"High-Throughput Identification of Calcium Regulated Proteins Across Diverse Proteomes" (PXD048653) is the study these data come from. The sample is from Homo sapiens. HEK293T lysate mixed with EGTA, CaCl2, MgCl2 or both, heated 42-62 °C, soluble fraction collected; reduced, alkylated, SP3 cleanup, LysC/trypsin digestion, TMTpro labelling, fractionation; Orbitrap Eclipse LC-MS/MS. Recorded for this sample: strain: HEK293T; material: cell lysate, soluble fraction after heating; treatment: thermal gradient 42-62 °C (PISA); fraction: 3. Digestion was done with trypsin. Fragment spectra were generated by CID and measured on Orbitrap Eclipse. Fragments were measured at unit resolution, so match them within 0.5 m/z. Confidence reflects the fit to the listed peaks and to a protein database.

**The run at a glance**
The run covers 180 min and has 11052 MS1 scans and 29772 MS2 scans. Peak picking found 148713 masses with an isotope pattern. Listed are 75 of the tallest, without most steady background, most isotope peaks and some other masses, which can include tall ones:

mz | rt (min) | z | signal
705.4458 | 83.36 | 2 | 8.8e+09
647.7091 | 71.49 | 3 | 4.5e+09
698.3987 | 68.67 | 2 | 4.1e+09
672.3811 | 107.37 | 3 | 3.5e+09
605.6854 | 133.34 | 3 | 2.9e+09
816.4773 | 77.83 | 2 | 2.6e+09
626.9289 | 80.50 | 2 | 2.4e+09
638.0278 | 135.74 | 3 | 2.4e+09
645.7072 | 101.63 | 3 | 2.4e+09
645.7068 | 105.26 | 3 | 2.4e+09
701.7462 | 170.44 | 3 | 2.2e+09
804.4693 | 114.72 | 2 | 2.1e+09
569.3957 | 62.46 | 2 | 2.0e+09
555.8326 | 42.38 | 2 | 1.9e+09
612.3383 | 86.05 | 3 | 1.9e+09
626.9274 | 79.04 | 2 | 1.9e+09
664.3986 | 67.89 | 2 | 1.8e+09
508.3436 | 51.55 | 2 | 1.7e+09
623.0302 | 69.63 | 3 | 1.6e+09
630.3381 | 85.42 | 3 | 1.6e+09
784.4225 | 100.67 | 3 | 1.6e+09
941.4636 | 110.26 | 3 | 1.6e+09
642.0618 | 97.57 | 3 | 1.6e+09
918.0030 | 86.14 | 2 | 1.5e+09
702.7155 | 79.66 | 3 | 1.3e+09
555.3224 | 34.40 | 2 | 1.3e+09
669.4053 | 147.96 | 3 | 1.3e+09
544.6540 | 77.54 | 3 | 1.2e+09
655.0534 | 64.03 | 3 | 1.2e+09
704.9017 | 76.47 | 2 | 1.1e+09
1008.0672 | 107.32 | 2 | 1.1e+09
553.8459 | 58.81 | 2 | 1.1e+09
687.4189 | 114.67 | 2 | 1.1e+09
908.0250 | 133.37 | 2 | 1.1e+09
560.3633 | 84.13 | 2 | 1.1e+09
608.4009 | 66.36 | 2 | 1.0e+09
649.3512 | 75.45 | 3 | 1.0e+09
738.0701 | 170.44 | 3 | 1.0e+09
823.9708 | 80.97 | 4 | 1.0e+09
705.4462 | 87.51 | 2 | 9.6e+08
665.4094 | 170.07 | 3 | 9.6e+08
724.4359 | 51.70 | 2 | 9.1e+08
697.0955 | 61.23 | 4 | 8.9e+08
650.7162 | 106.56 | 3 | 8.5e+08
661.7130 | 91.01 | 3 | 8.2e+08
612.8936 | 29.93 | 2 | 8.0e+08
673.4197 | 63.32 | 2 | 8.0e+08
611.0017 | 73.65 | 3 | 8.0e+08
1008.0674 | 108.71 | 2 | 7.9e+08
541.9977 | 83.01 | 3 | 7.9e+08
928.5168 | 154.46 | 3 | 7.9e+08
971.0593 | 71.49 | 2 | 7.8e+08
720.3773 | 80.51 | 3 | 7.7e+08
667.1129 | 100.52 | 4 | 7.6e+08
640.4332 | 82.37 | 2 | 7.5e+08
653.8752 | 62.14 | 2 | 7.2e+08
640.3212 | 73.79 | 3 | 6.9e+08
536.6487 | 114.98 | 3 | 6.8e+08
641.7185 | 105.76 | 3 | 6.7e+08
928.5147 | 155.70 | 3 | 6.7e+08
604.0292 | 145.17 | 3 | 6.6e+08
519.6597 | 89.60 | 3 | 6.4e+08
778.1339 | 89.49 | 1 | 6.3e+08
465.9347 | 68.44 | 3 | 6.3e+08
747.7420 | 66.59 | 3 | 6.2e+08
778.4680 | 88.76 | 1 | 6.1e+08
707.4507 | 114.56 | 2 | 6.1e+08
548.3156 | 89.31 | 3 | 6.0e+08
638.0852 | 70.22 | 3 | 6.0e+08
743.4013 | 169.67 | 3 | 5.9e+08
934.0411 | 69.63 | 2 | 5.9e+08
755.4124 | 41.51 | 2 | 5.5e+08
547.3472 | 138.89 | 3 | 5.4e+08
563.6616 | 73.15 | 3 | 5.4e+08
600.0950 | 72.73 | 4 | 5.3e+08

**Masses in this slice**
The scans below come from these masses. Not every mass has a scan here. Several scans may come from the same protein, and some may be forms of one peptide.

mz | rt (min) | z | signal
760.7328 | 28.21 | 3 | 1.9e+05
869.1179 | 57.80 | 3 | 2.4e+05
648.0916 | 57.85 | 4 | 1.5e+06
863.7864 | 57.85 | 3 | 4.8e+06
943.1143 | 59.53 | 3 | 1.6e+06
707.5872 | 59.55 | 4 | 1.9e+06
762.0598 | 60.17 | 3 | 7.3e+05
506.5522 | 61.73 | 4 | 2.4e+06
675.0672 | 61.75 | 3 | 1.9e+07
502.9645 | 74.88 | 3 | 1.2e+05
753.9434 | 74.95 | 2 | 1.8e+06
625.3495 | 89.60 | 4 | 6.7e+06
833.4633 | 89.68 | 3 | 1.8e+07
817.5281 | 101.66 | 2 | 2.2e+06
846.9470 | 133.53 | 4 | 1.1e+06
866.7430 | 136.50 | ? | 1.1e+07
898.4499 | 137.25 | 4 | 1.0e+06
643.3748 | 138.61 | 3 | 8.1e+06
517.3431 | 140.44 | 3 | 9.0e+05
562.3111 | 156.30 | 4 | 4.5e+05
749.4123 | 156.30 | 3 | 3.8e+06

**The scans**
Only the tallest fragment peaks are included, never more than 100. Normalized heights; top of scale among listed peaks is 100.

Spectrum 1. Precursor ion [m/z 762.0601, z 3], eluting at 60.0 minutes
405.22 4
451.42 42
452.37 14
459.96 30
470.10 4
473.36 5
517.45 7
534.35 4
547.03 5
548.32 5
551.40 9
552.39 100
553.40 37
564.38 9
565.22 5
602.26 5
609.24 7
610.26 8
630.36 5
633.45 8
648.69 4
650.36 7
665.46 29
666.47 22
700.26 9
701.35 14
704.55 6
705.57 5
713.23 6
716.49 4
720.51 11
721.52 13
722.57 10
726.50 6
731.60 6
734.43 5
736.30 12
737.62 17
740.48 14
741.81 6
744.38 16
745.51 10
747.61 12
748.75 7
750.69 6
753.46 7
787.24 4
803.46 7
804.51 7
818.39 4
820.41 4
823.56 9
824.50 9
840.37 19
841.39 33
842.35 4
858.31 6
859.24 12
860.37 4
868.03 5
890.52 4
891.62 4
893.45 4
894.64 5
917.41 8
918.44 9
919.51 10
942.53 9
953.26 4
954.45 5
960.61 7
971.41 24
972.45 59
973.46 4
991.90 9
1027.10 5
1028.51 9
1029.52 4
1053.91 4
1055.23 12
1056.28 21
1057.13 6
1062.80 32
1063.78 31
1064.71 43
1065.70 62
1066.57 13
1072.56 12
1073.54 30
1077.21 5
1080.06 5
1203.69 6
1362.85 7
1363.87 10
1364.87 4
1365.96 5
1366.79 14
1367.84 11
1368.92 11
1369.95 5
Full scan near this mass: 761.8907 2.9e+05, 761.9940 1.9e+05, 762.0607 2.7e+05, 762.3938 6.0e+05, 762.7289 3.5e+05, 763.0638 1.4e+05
Interpreted peaks: 1065.70 [b7], 459.96 [y7++], 737.62 [b4], 740.48 [y6-H2O], 1366.79 [b10], 1066.57 [b7 isotope], 1367.84 [b10 isotope], 551.40 [b2], 824.50 [b5], 991.90 [b15++], 918.44 [y7], 610.26 [y10++], 917.41 [y16++], 650.36 [b3], 517.45 [y8++], 473.36 [y4]
Shortlist:
- [TMTpro]-FVVSSLQGEDC[Carbamidomethyl]REAVQR (99%)

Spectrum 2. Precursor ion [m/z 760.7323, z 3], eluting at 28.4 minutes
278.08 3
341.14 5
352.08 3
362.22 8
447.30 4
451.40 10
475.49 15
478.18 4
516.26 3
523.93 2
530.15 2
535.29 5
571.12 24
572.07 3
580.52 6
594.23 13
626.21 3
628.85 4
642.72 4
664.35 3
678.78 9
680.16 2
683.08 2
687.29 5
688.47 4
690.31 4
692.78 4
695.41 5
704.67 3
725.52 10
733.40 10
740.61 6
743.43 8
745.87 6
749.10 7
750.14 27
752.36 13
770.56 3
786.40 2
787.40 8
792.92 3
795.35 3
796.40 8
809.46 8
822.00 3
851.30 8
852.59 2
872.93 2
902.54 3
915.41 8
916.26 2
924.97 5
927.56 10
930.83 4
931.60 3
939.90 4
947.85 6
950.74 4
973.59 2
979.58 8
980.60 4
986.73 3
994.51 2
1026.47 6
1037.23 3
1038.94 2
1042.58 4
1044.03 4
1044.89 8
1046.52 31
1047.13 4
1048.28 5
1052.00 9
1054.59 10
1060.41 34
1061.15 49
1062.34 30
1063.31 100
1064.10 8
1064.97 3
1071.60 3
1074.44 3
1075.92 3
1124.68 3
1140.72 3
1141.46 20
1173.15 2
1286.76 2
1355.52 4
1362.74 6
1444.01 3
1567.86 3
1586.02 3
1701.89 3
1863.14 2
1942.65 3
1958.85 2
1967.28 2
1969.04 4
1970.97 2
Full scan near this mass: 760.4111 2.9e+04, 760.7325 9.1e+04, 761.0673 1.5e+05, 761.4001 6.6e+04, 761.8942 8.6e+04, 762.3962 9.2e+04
Interpreted peaks: 571.12 [b7++ or y4++], 451.40 [y1], 678.78 [y6++], 915.41 [b10++], 851.30 [b9++], 743.43 [y7++], 580.52 [y2], 535.29 [b2], 690.31 [y3-H2O], 664.35 [b3], 1140.72 [y4], 795.35 [b4]
Shortlist:
- [TMTpro]-DDEMETDK[TMTpro]QEK[TMTpro] (90%)

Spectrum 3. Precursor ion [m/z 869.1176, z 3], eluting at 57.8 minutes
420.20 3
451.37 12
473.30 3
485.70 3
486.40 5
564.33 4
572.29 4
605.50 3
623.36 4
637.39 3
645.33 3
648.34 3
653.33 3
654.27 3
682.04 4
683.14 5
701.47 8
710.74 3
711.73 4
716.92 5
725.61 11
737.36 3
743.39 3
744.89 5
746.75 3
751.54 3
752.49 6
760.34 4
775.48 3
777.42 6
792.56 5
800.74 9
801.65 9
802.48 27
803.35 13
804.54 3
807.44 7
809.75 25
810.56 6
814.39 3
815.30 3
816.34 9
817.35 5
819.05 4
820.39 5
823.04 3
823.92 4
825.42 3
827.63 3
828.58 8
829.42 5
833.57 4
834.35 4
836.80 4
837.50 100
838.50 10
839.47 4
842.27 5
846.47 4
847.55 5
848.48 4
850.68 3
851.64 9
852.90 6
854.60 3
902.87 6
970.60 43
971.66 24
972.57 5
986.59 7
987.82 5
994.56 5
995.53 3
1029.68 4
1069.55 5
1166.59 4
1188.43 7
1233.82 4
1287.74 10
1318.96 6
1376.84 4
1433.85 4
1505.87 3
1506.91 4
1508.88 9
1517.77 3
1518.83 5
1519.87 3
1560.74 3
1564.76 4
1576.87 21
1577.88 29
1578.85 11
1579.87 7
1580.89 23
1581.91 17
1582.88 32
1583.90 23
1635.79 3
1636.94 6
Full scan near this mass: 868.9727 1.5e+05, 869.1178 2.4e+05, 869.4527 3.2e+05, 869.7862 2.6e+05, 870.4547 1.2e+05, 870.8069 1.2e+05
Interpreted peaks: 970.60 [y6], 802.48 [b5], 971.66 [y6 isotope], 803.35 [b5 isotope], 451.37 [y1], 725.61 [b12++], 1287.74 [b10-H2O], 801.65 [y13-H2O++], 701.47 [b4], 986.59 [b7], 623.36 [y3], 1635.79 [b14]
Shortlist:
- [TMTpro]-NNPATPSTAM[Oxidation]GSSVPYSTAK[TMTpro] (90%)

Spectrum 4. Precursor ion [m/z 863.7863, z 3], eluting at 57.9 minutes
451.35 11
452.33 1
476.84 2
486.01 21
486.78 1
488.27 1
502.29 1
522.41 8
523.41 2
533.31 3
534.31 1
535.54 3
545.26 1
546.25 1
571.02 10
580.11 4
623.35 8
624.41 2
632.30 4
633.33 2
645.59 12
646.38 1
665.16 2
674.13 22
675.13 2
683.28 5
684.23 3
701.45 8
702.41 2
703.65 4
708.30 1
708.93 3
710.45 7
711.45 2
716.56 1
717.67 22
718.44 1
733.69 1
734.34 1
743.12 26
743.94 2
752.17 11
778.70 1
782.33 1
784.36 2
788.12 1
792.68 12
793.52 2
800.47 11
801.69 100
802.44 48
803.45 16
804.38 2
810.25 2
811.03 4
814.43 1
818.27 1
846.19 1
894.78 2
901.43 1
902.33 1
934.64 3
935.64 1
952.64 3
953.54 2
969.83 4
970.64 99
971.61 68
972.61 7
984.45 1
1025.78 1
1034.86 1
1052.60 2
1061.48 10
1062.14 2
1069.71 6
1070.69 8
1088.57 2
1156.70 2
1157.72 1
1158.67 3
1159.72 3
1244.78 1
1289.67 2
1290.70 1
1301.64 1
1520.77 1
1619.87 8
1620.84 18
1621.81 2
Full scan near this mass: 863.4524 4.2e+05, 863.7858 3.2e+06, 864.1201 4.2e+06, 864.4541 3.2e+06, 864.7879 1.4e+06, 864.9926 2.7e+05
Against scan 3, the neutral mass is about 15.99 Da lighter. Shared peaks include scan 3's b4, y1, y3 and y6. Shifted by that mass, divided by the ion's charge: scan 3's b12++ to 717.67, b14 to 1619.87.
Interpreted peaks: 801.69 [b14-H2O++], 970.64 [y6], 971.61 [y6 isotope], 802.44 [b5 or y13++], 743.12 [y12-H2O++], 717.67 [b12++], 674.13 [b11++], 486.01 [y6++], 645.59 [b10++], 451.35 [y1], 752.17 [y12++], 1061.48 [b19-H2O++ or b19-NH3++], 1619.87 [b14], 522.41 [y2], 623.35 [y3], 701.45 [b4], 710.45 [y4], 1069.71 [y7], 535.54 [y7++], 1158.67 [b9], 533.31 [b2], 952.64 [y6-H2O], 1159.72 [b9 isotope], 711.45 [y4 isotope], 894.78 [y15++], 702.41 [b4 isotope], 624.41 [y3 isotope], 523.41 [y2 isotope], 452.33 [y1 isotope], 534.31 [b2 isotope]
Shortlist:
- [TMTpro]-NNPATPSTAMGSSVPYSTAK[TMTpro] (99%)

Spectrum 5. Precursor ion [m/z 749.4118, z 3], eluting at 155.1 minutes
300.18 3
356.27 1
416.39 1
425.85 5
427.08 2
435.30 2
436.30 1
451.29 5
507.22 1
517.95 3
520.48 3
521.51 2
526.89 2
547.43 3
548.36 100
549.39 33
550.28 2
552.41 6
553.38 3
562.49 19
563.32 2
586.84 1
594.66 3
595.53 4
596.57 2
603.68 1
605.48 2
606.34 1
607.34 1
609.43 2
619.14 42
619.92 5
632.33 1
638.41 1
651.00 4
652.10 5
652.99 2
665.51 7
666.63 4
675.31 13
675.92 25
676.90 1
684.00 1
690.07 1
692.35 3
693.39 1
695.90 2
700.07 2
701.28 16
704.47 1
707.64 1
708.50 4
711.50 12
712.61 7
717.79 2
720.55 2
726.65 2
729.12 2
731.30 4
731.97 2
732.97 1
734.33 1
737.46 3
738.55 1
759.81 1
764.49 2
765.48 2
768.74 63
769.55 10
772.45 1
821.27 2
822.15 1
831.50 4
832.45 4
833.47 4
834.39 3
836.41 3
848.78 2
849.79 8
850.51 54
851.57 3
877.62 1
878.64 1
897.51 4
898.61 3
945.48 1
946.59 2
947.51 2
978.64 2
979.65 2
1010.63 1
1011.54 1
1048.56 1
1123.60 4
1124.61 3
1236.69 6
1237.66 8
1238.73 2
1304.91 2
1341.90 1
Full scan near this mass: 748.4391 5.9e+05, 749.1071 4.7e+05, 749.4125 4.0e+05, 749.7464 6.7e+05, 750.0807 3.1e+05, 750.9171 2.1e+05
Interpreted peaks: 548.36 [y2], 768.74 [b12++], 850.51 [b5], 619.14 [b9++], 549.39 [y2 isotope], 562.49 [y7++ or b8++], 675.31 [b10++], 711.50 [y3], 712.61 [y3 isotope], 1236.69 [b9], 451.29 [y1], 897.51 [y5], 832.45 [b5-H2O], 737.46 [b4], 851.57 [b5 isotope], 526.89 [b7++], 738.55 [b4 isotope]
Shortlist:
- [TMTpro]-MATELSDAILEGYPK[TMTpro] (99%)

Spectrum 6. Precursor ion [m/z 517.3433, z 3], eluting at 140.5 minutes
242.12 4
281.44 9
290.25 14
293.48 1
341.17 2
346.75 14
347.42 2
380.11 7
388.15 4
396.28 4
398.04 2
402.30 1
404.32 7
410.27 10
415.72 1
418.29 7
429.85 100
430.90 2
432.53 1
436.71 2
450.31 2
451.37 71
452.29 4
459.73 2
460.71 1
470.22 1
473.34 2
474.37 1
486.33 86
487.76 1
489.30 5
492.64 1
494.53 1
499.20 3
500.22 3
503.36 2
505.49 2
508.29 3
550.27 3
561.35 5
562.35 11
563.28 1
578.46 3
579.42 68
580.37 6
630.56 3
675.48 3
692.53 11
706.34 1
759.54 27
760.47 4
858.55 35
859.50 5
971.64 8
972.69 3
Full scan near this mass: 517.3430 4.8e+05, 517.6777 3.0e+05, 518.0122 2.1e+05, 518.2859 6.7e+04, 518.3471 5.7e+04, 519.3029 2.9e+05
Interpreted peaks: 429.85 [b5++], 486.33 [b6++], 451.37 [y1], 579.42 [y2], 858.55 [b5], 759.54 [b4], 290.25 [y2++], 346.75 [y3++], 692.53 [y3], 562.35 [y2-NH3], 971.64 [b6], 418.29 [b1], 580.37 [y2 isotope], 859.50 [b5 isotope], 561.35 [y2-H2O], 760.47 [b4 isotope], 452.29 [y1 isotope], 396.28 [y4++], 630.56 [b3], 675.48 [y3-NH3], 972.69 [b6 isotope], 563.28 [y2-NH3 isotope]
Shortlist:
- [TMTpro]-LVLEVLQK[TMTpro] (95%)

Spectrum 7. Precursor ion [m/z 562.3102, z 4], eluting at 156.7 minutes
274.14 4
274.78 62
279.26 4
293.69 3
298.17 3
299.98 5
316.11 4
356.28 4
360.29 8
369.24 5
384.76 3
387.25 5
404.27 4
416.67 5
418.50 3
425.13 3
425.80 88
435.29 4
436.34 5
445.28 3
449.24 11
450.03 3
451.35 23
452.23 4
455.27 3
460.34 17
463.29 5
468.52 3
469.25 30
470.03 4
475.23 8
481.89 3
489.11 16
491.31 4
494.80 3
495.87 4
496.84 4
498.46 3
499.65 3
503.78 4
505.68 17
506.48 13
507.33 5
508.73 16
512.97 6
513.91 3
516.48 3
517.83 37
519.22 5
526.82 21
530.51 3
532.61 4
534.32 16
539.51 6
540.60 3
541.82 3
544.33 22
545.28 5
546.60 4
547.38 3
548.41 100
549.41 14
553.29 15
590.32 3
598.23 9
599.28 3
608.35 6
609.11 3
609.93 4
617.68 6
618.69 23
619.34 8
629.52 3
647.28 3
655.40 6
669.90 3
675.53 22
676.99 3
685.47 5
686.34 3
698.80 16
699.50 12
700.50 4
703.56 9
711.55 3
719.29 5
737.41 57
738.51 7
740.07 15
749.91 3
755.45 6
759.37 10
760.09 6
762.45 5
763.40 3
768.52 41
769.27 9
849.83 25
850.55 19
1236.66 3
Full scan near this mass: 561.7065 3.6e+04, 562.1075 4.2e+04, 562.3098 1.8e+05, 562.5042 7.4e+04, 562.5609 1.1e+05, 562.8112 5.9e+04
Same neutral mass as scan 5, in a different charge state, but 2 min later. The peaks in common include scan 5's b5, b7++, b9, b9++, b10++, y1, y2 and y3.
Interpreted peaks: 548.41 [y2], 425.80 [b5++], 274.78 [y2++], 737.41 [b4], 768.52 [y4], 517.83 [b7-H2O++], 469.25 [b6++], 849.83 [b13++], 451.35 [y1], 618.69 [b9++], 675.53 [b10++], 526.82 [b7++], 850.55 [b5], 698.80 [y10++], 553.29 [b8-H2O++ or y7-H2O++], 740.07 [b11++], 549.41 [y2 isotope], 449.24 [y5++], 759.37 [b12-H2O++], 598.23 [y8++], 738.51 [b4 isotope], 755.45 [y11++], 608.35 [b3], 655.40 [y9++], 436.34 [b1], 452.23 [y1 isotope], 1236.66 [b9], 590.32 [b3-H2O], 711.55 [y3]
Shortlist:
- [TMTpro]-MATELSDAILEGYPK[TMTpro] (99%)

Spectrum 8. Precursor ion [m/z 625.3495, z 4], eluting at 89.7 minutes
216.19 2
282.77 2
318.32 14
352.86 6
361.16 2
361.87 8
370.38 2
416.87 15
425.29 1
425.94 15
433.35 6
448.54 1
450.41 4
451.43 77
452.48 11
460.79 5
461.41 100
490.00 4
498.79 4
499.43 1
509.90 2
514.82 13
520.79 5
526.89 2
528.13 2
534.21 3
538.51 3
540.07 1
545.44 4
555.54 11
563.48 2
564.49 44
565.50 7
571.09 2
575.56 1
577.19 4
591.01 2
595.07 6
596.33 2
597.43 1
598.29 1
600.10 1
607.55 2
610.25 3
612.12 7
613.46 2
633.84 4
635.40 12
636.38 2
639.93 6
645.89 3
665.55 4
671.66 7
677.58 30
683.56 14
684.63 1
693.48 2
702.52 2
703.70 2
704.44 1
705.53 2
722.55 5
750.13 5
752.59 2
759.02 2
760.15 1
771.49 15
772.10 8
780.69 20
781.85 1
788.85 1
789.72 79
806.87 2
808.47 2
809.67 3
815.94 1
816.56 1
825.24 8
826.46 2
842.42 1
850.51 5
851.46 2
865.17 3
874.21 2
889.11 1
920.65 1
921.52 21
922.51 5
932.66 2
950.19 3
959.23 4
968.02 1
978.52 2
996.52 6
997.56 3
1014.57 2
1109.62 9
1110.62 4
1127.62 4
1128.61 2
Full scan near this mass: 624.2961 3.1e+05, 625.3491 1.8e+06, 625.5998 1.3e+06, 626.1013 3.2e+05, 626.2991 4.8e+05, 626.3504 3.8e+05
Interpreted peaks: 461.41 [b6++], 789.72 [y12++], 451.43 [y1], 564.49 [y2], 921.52 [b6], 780.69 [y12-H2O++], 425.94 [b5++], 318.32 [b3++], 635.40 [b3], 452.48 [y1 isotope], 361.87 [b4++], 825.24 [y13++], 565.50 [y2 isotope], 850.51 [b5], 922.51 [b6 isotope], 722.55 [b4], 665.55 [y3], 636.38 [b3 isotope], 702.52 [b11++], 752.59 [y4], 759.02 [b12++], 851.46 [b5 isotope]
Shortlist:
- [TMTpro]-QMASQAPAVNTLTESTLK[TMTpro] (99%)

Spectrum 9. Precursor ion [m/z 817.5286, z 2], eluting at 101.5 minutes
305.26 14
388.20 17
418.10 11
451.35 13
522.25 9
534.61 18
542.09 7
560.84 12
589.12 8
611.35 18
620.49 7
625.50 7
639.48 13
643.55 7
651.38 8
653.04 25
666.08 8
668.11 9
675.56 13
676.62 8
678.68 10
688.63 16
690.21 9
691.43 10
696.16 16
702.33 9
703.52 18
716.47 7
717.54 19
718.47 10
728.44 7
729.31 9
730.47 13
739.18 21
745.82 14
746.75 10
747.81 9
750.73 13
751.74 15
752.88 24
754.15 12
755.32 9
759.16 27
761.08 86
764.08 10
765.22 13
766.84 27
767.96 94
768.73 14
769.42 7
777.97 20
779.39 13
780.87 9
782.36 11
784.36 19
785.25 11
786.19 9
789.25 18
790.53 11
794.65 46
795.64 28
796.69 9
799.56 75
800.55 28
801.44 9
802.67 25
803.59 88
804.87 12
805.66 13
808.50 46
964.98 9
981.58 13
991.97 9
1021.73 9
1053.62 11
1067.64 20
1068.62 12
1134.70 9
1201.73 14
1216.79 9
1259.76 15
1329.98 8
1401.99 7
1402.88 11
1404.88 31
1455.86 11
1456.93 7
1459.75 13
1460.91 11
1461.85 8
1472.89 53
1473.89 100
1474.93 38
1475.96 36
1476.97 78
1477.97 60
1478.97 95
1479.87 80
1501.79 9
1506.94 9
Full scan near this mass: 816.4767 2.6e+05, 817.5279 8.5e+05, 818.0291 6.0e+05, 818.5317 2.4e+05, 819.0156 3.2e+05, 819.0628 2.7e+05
Interpreted peaks: -
Shortlist: no confident match

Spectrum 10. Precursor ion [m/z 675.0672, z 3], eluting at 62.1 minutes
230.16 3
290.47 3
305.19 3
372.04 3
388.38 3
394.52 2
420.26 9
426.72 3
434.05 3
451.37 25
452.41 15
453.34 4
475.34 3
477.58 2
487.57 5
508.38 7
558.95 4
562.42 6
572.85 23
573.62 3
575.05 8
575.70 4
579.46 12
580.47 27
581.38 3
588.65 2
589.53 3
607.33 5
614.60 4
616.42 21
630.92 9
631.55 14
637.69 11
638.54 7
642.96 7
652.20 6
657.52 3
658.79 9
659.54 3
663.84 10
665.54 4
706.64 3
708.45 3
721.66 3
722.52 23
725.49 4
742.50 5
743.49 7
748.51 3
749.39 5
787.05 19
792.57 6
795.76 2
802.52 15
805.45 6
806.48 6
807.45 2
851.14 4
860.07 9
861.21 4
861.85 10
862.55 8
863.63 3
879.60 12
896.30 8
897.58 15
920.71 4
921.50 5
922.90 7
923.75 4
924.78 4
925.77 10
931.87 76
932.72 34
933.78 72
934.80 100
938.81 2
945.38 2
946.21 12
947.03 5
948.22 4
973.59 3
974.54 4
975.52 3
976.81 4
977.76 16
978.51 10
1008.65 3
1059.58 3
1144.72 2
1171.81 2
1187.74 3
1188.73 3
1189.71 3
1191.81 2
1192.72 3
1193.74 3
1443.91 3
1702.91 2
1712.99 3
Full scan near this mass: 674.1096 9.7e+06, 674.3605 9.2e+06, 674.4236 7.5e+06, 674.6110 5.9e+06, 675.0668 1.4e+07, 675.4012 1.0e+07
Interpreted peaks: 580.47 [y2], 451.37 [y1], 572.85 [b4++], 722.52 [b7++], 616.42 [b5++], 787.05 [b8++], 802.52 [y8++], 879.60 [y5], 663.84 [b6-H2O++], 420.26 [b1], 862.55 [y5-NH3], 792.57 [y4], 562.42 [y2-H2O], 1008.65 [y6], 863.63 [y5-NH3 isotope], 1443.91 [b7], 581.38 [y2 isotope], 1171.81 [y7], 1144.72 [b4]
Shortlist:
- [TMTpro]-DK[TMTpro]YESLVEK[TMTpro] (99%)

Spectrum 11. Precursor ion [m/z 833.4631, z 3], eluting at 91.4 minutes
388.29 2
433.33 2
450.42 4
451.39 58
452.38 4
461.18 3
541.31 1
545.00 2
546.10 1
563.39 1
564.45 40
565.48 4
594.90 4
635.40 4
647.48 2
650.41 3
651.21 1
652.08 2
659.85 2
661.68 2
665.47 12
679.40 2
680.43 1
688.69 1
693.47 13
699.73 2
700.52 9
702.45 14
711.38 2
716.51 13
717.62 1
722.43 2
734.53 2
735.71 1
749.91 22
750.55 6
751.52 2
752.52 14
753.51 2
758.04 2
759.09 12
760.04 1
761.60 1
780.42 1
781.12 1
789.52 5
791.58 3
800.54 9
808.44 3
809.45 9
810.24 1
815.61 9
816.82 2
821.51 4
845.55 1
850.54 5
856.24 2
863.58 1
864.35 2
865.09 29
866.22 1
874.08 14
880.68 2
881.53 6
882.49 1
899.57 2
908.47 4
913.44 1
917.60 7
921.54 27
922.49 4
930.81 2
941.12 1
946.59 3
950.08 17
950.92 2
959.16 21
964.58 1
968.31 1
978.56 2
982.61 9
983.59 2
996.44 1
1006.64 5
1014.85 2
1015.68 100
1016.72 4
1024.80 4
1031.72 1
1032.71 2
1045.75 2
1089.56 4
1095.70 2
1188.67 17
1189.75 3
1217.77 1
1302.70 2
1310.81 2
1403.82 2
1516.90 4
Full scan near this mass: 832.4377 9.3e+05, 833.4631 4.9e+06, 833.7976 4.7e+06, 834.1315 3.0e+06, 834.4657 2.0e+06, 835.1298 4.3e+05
The same neutral mass as scan 8, in a different charge state, but 2 min later. Recurring here: that scan's b6, b11++, b12++, y1, y2, y3, y4 and y12++.
Interpreted peaks: 1015.68 [b17-H2O++], 451.39 [y1], 564.45 [y2], 865.09 [b14-H2O++], 921.54 [b6], 749.91 [b12-H2O++], 959.16 [b16-H2O++ or y16-H2O++], 1188.67 [b9], 702.45 [b11++], 752.52 [y4], 874.08 [b14++], 693.47 [b11-H2O++], 665.47 [y3], 759.09 [b12++], 982.61 [y6], 809.45 [b13++], 800.54 [b13-H2O++], 917.60 [b15++], 881.53 [y5], 850.54 [b5], 789.52 [y12++], 565.48 [y2 isotope], 1516.90 [b12], 635.40 [b3], 922.49 [b6 isotope], 594.90 [b9++], 908.47 [b15-H2O++], 1089.56 [b8], 452.38 [y1 isotope], 1189.75 [b9 isotope], 983.59 [y6 isotope], 734.53 [y4-H2O], 1302.70 [b10], 753.51 [y4 isotope], 735.71 [y4-H2O isotope], 882.49 [y5 isotope]
Shortlist:
- [TMTpro]-QMASQAPAVNTLTESTLK[TMTpro] (99%)

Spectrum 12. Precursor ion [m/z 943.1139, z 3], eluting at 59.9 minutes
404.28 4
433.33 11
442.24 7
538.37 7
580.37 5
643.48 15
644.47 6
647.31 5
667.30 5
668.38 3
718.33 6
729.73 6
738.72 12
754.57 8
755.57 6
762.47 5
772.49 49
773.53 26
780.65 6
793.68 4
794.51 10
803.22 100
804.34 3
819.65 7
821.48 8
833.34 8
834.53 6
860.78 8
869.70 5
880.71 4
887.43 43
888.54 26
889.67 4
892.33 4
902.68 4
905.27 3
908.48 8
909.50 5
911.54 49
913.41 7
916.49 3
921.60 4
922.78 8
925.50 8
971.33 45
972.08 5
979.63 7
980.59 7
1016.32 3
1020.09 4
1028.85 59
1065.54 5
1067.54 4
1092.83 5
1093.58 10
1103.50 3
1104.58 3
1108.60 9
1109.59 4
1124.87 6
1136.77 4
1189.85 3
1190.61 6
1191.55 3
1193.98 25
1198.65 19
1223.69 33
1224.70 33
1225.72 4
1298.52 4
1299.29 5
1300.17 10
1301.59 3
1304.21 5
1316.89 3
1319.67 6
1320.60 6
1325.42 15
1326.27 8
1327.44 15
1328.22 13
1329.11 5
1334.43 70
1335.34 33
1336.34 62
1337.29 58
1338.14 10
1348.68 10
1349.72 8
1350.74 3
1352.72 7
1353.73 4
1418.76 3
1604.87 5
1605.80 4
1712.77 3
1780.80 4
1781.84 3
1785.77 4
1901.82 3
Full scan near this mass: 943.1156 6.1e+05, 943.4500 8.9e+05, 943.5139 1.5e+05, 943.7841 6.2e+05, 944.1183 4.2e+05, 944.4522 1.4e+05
Interpreted peaks: 803.22 [y14++], 1028.85 [b15++], 772.49 [y7], 971.33 [b14++], 887.43 [y8], 1223.69 [b8], 773.53 [y7 isotope], 888.54 [y8 isotope], 1193.98 [b18++], 643.48 [y6], 1327.44 [b21++], 738.72 [y13++], 433.33 [b1], 1108.60 [b7], 908.48 [b5], 1352.72 [b9], 538.37 [y5-H2O], 442.24 [y4], 979.63 [b6], 819.65 [b11++], 913.41 [b13++], 644.47 [y6 isotope], 1319.67 [y12], 1190.61 [y11], 1320.60 [y12 isotope], 780.65 [b4], 1604.87 [y14], 580.37 [b2], 909.50 [b5 isotope], 762.47 [b4-H2O], 1353.73 [b9 isotope], 1109.59 [b7 isotope], 1136.77 [b17++], 1605.80 [y14 isotope], 1191.55 [y11 isotope], 1103.50 [y10], 1301.59 [y12-H2O], 1901.82 [y17-H2O]
Shortlist:
- [TMTpro]-QFSIQAEDERESTDDESNPLGR (99%)

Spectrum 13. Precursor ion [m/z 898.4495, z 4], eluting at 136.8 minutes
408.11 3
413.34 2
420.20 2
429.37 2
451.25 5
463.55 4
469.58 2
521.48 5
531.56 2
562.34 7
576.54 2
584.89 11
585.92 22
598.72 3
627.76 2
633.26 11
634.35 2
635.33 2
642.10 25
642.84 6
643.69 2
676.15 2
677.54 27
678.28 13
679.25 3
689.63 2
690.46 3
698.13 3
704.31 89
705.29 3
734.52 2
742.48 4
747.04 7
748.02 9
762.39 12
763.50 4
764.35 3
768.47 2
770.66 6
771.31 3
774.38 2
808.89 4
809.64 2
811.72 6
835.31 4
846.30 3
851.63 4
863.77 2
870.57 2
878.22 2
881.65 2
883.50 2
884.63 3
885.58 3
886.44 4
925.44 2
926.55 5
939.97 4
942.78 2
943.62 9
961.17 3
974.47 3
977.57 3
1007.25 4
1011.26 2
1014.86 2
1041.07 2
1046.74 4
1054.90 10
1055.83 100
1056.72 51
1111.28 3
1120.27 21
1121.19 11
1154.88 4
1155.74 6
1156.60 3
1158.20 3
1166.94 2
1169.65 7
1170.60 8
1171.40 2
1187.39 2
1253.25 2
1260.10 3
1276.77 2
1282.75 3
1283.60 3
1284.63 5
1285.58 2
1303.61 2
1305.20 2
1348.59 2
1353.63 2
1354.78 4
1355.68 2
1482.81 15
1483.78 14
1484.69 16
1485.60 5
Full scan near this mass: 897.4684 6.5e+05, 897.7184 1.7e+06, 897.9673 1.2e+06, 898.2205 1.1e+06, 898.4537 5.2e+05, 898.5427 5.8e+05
Interpreted peaks: 677.54 [b10++], 642.10 [b9++], 1482.81 [b11], 1483.78 [b11 isotope], 762.39 [b5], 633.26 [b4], 1054.90 [y15++], 1169.65 [b8], 562.34 [b3], 451.25 [y1], 763.50 [b5 isotope], 1282.75 [b9], 1283.60 [b9 isotope], 634.35 [b4 isotope]
Shortlist:
- [TMTpro]-DAAAEYDELAEPQDFQDDPDIIAFRK[TMTpro] (90%)

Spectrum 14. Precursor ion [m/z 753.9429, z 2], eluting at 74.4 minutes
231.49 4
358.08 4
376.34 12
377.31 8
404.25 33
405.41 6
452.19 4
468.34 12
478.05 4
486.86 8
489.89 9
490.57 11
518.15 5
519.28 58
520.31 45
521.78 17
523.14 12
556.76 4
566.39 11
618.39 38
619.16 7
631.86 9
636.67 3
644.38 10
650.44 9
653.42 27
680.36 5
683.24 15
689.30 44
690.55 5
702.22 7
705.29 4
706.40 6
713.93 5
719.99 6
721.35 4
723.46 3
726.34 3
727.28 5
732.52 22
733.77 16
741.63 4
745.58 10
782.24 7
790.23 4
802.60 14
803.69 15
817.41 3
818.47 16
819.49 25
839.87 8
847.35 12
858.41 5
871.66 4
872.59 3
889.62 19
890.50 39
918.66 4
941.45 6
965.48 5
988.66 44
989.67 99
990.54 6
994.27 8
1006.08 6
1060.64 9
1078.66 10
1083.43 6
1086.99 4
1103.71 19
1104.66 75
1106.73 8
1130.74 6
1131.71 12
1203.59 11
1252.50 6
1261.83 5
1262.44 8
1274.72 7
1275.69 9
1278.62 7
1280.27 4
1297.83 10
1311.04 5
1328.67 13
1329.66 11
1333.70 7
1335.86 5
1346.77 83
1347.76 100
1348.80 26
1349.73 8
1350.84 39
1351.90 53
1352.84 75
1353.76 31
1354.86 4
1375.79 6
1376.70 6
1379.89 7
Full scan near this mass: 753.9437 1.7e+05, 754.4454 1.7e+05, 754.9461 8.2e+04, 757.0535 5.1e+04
Interpreted peaks: 519.28 [b2], 988.66 [y10], 689.30 [b4], 618.39 [y6 or b3], 404.25 [b1], 1103.71 [y11], 889.62 [y9 or b6], 818.47 [y8], 802.60 [b5], 376.34 [a1], 405.41 [b1 isotope], 1130.74 [b9-H2O], 1261.83 [b10], 705.29 [y7]
Shortlist:
- [TMTpro]-VDVAISTSALAR (99%)

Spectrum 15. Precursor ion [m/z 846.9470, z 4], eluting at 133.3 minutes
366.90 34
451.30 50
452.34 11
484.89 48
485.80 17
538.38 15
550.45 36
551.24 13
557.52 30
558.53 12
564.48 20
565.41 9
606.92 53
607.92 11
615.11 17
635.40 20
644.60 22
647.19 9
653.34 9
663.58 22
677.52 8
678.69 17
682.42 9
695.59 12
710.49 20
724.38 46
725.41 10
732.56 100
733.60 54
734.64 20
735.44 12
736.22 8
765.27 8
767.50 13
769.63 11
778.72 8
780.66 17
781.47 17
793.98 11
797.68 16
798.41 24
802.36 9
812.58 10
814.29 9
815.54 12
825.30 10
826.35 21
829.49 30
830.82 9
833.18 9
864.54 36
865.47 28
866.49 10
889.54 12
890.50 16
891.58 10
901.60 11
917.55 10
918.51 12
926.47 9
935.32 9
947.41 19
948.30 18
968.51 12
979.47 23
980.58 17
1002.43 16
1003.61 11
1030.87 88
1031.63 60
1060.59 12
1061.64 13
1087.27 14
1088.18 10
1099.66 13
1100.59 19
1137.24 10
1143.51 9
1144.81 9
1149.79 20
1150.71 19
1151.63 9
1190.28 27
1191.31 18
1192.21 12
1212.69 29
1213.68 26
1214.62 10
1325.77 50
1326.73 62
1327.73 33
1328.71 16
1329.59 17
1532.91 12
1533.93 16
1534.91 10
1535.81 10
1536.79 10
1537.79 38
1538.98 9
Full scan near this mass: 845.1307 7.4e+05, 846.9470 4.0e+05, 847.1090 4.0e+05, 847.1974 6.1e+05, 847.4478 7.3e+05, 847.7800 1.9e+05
Interpreted peaks: 732.56 [y4], 1030.87 [y17++], 733.60 [y4 isotope], 606.92 [b8++], 1325.77 [b9], 451.30 [y1], 484.89 [b6++], 550.45 [b7++], 366.90 [y4++], 557.52 [y8++], 1212.69 [b8], 1213.68 [b8 isotope], 564.48 [y2], 635.40 [y3], 615.11 [y9++], 1087.27 [y18++], 1099.66 [b7], 968.51 [b6], 452.34 [y1 isotope], 917.55 [y6], 565.41 [y2 isotope], 682.42 [b3]
Shortlist:
- [TMTpro]-TEFTQGMILPTM[Oxidation]NGESVDPVGQPALK[TMTpro] (99%)

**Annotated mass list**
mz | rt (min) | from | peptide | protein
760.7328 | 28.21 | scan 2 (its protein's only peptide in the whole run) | [TMTpro]-DDEMETDK[TMTpro]QEK[TMTpro] | PSME2 (rests on one peptide)
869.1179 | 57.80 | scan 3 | [TMTpro]-NNPATPSTAM[Oxidation]GSSVPYSTAK[TMTpro] | NUP214
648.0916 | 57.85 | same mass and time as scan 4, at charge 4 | [TMTpro]-NNPATPSTAMGSSVPYSTAK[TMTpro] | NUP214
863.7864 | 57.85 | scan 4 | [TMTpro]-NNPATPSTAMGSSVPYSTAK[TMTpro] | NUP214
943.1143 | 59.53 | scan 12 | [TMTpro]-QFSIQAEDERESTDDESNPLGR | TRIP12
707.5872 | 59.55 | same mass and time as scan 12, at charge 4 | [TMTpro]-QFSIQAEDERESTDDESNPLGR | TRIP12
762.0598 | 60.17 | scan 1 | [TMTpro]-FVVSSLQGEDC[Carbamidomethyl]REAVQR | COMMD5
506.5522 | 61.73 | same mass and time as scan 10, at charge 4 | [TMTpro]-DK[TMTpro]YESLVEK[TMTpro] | DCK
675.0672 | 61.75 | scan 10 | [TMTpro]-DK[TMTpro]YESLVEK[TMTpro] | DCK
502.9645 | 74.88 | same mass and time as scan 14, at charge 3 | [TMTpro]-VDVAISTSALAR | COMMD5
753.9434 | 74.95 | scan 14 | [TMTpro]-VDVAISTSALAR | COMMD5
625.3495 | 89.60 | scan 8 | [TMTpro]-QMASQAPAVNTLTESTLK[TMTpro] | NUP214
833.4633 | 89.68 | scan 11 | [TMTpro]-QMASQAPAVNTLTESTLK[TMTpro] | NUP214
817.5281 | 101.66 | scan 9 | unknown | -
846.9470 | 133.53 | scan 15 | [TMTpro]-TEFTQGMILPTM[Oxidation]NGESVDPVGQPALK[TMTpro] | AHSA1
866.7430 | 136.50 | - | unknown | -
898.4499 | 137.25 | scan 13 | [TMTpro]-DAAAEYDELAEPQDFQDDPDIIAFRK[TMTpro] | DCTN4
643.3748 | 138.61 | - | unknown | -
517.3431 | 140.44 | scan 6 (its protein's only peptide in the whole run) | [TMTpro]-LVLEVLQK[TMTpro] | ZW10 (rests on one peptide)
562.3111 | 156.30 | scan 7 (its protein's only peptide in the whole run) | [TMTpro]-MATELSDAILEGYPK[TMTpro] | PSMC3IP (rests on one peptide)
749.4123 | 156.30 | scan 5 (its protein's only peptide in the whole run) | [TMTpro]-MATELSDAILEGYPK[TMTpro] | PSMC3IP (rests on one peptide)

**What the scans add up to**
- Scans 1 and 14: 2 peptides of COMM domain-containing protein 5 (COMMD5, Q9GZQ3). These scans cover residues 54-70 and 159-170 of its 224 residues.
- Scans 3, 4, 8 and 11: 2 peptides of Nuclear pore complex protein Nup214 (NUP214, P35658). These scans cover residues 1100-1117 and 1130-1149 of its 2090 residues.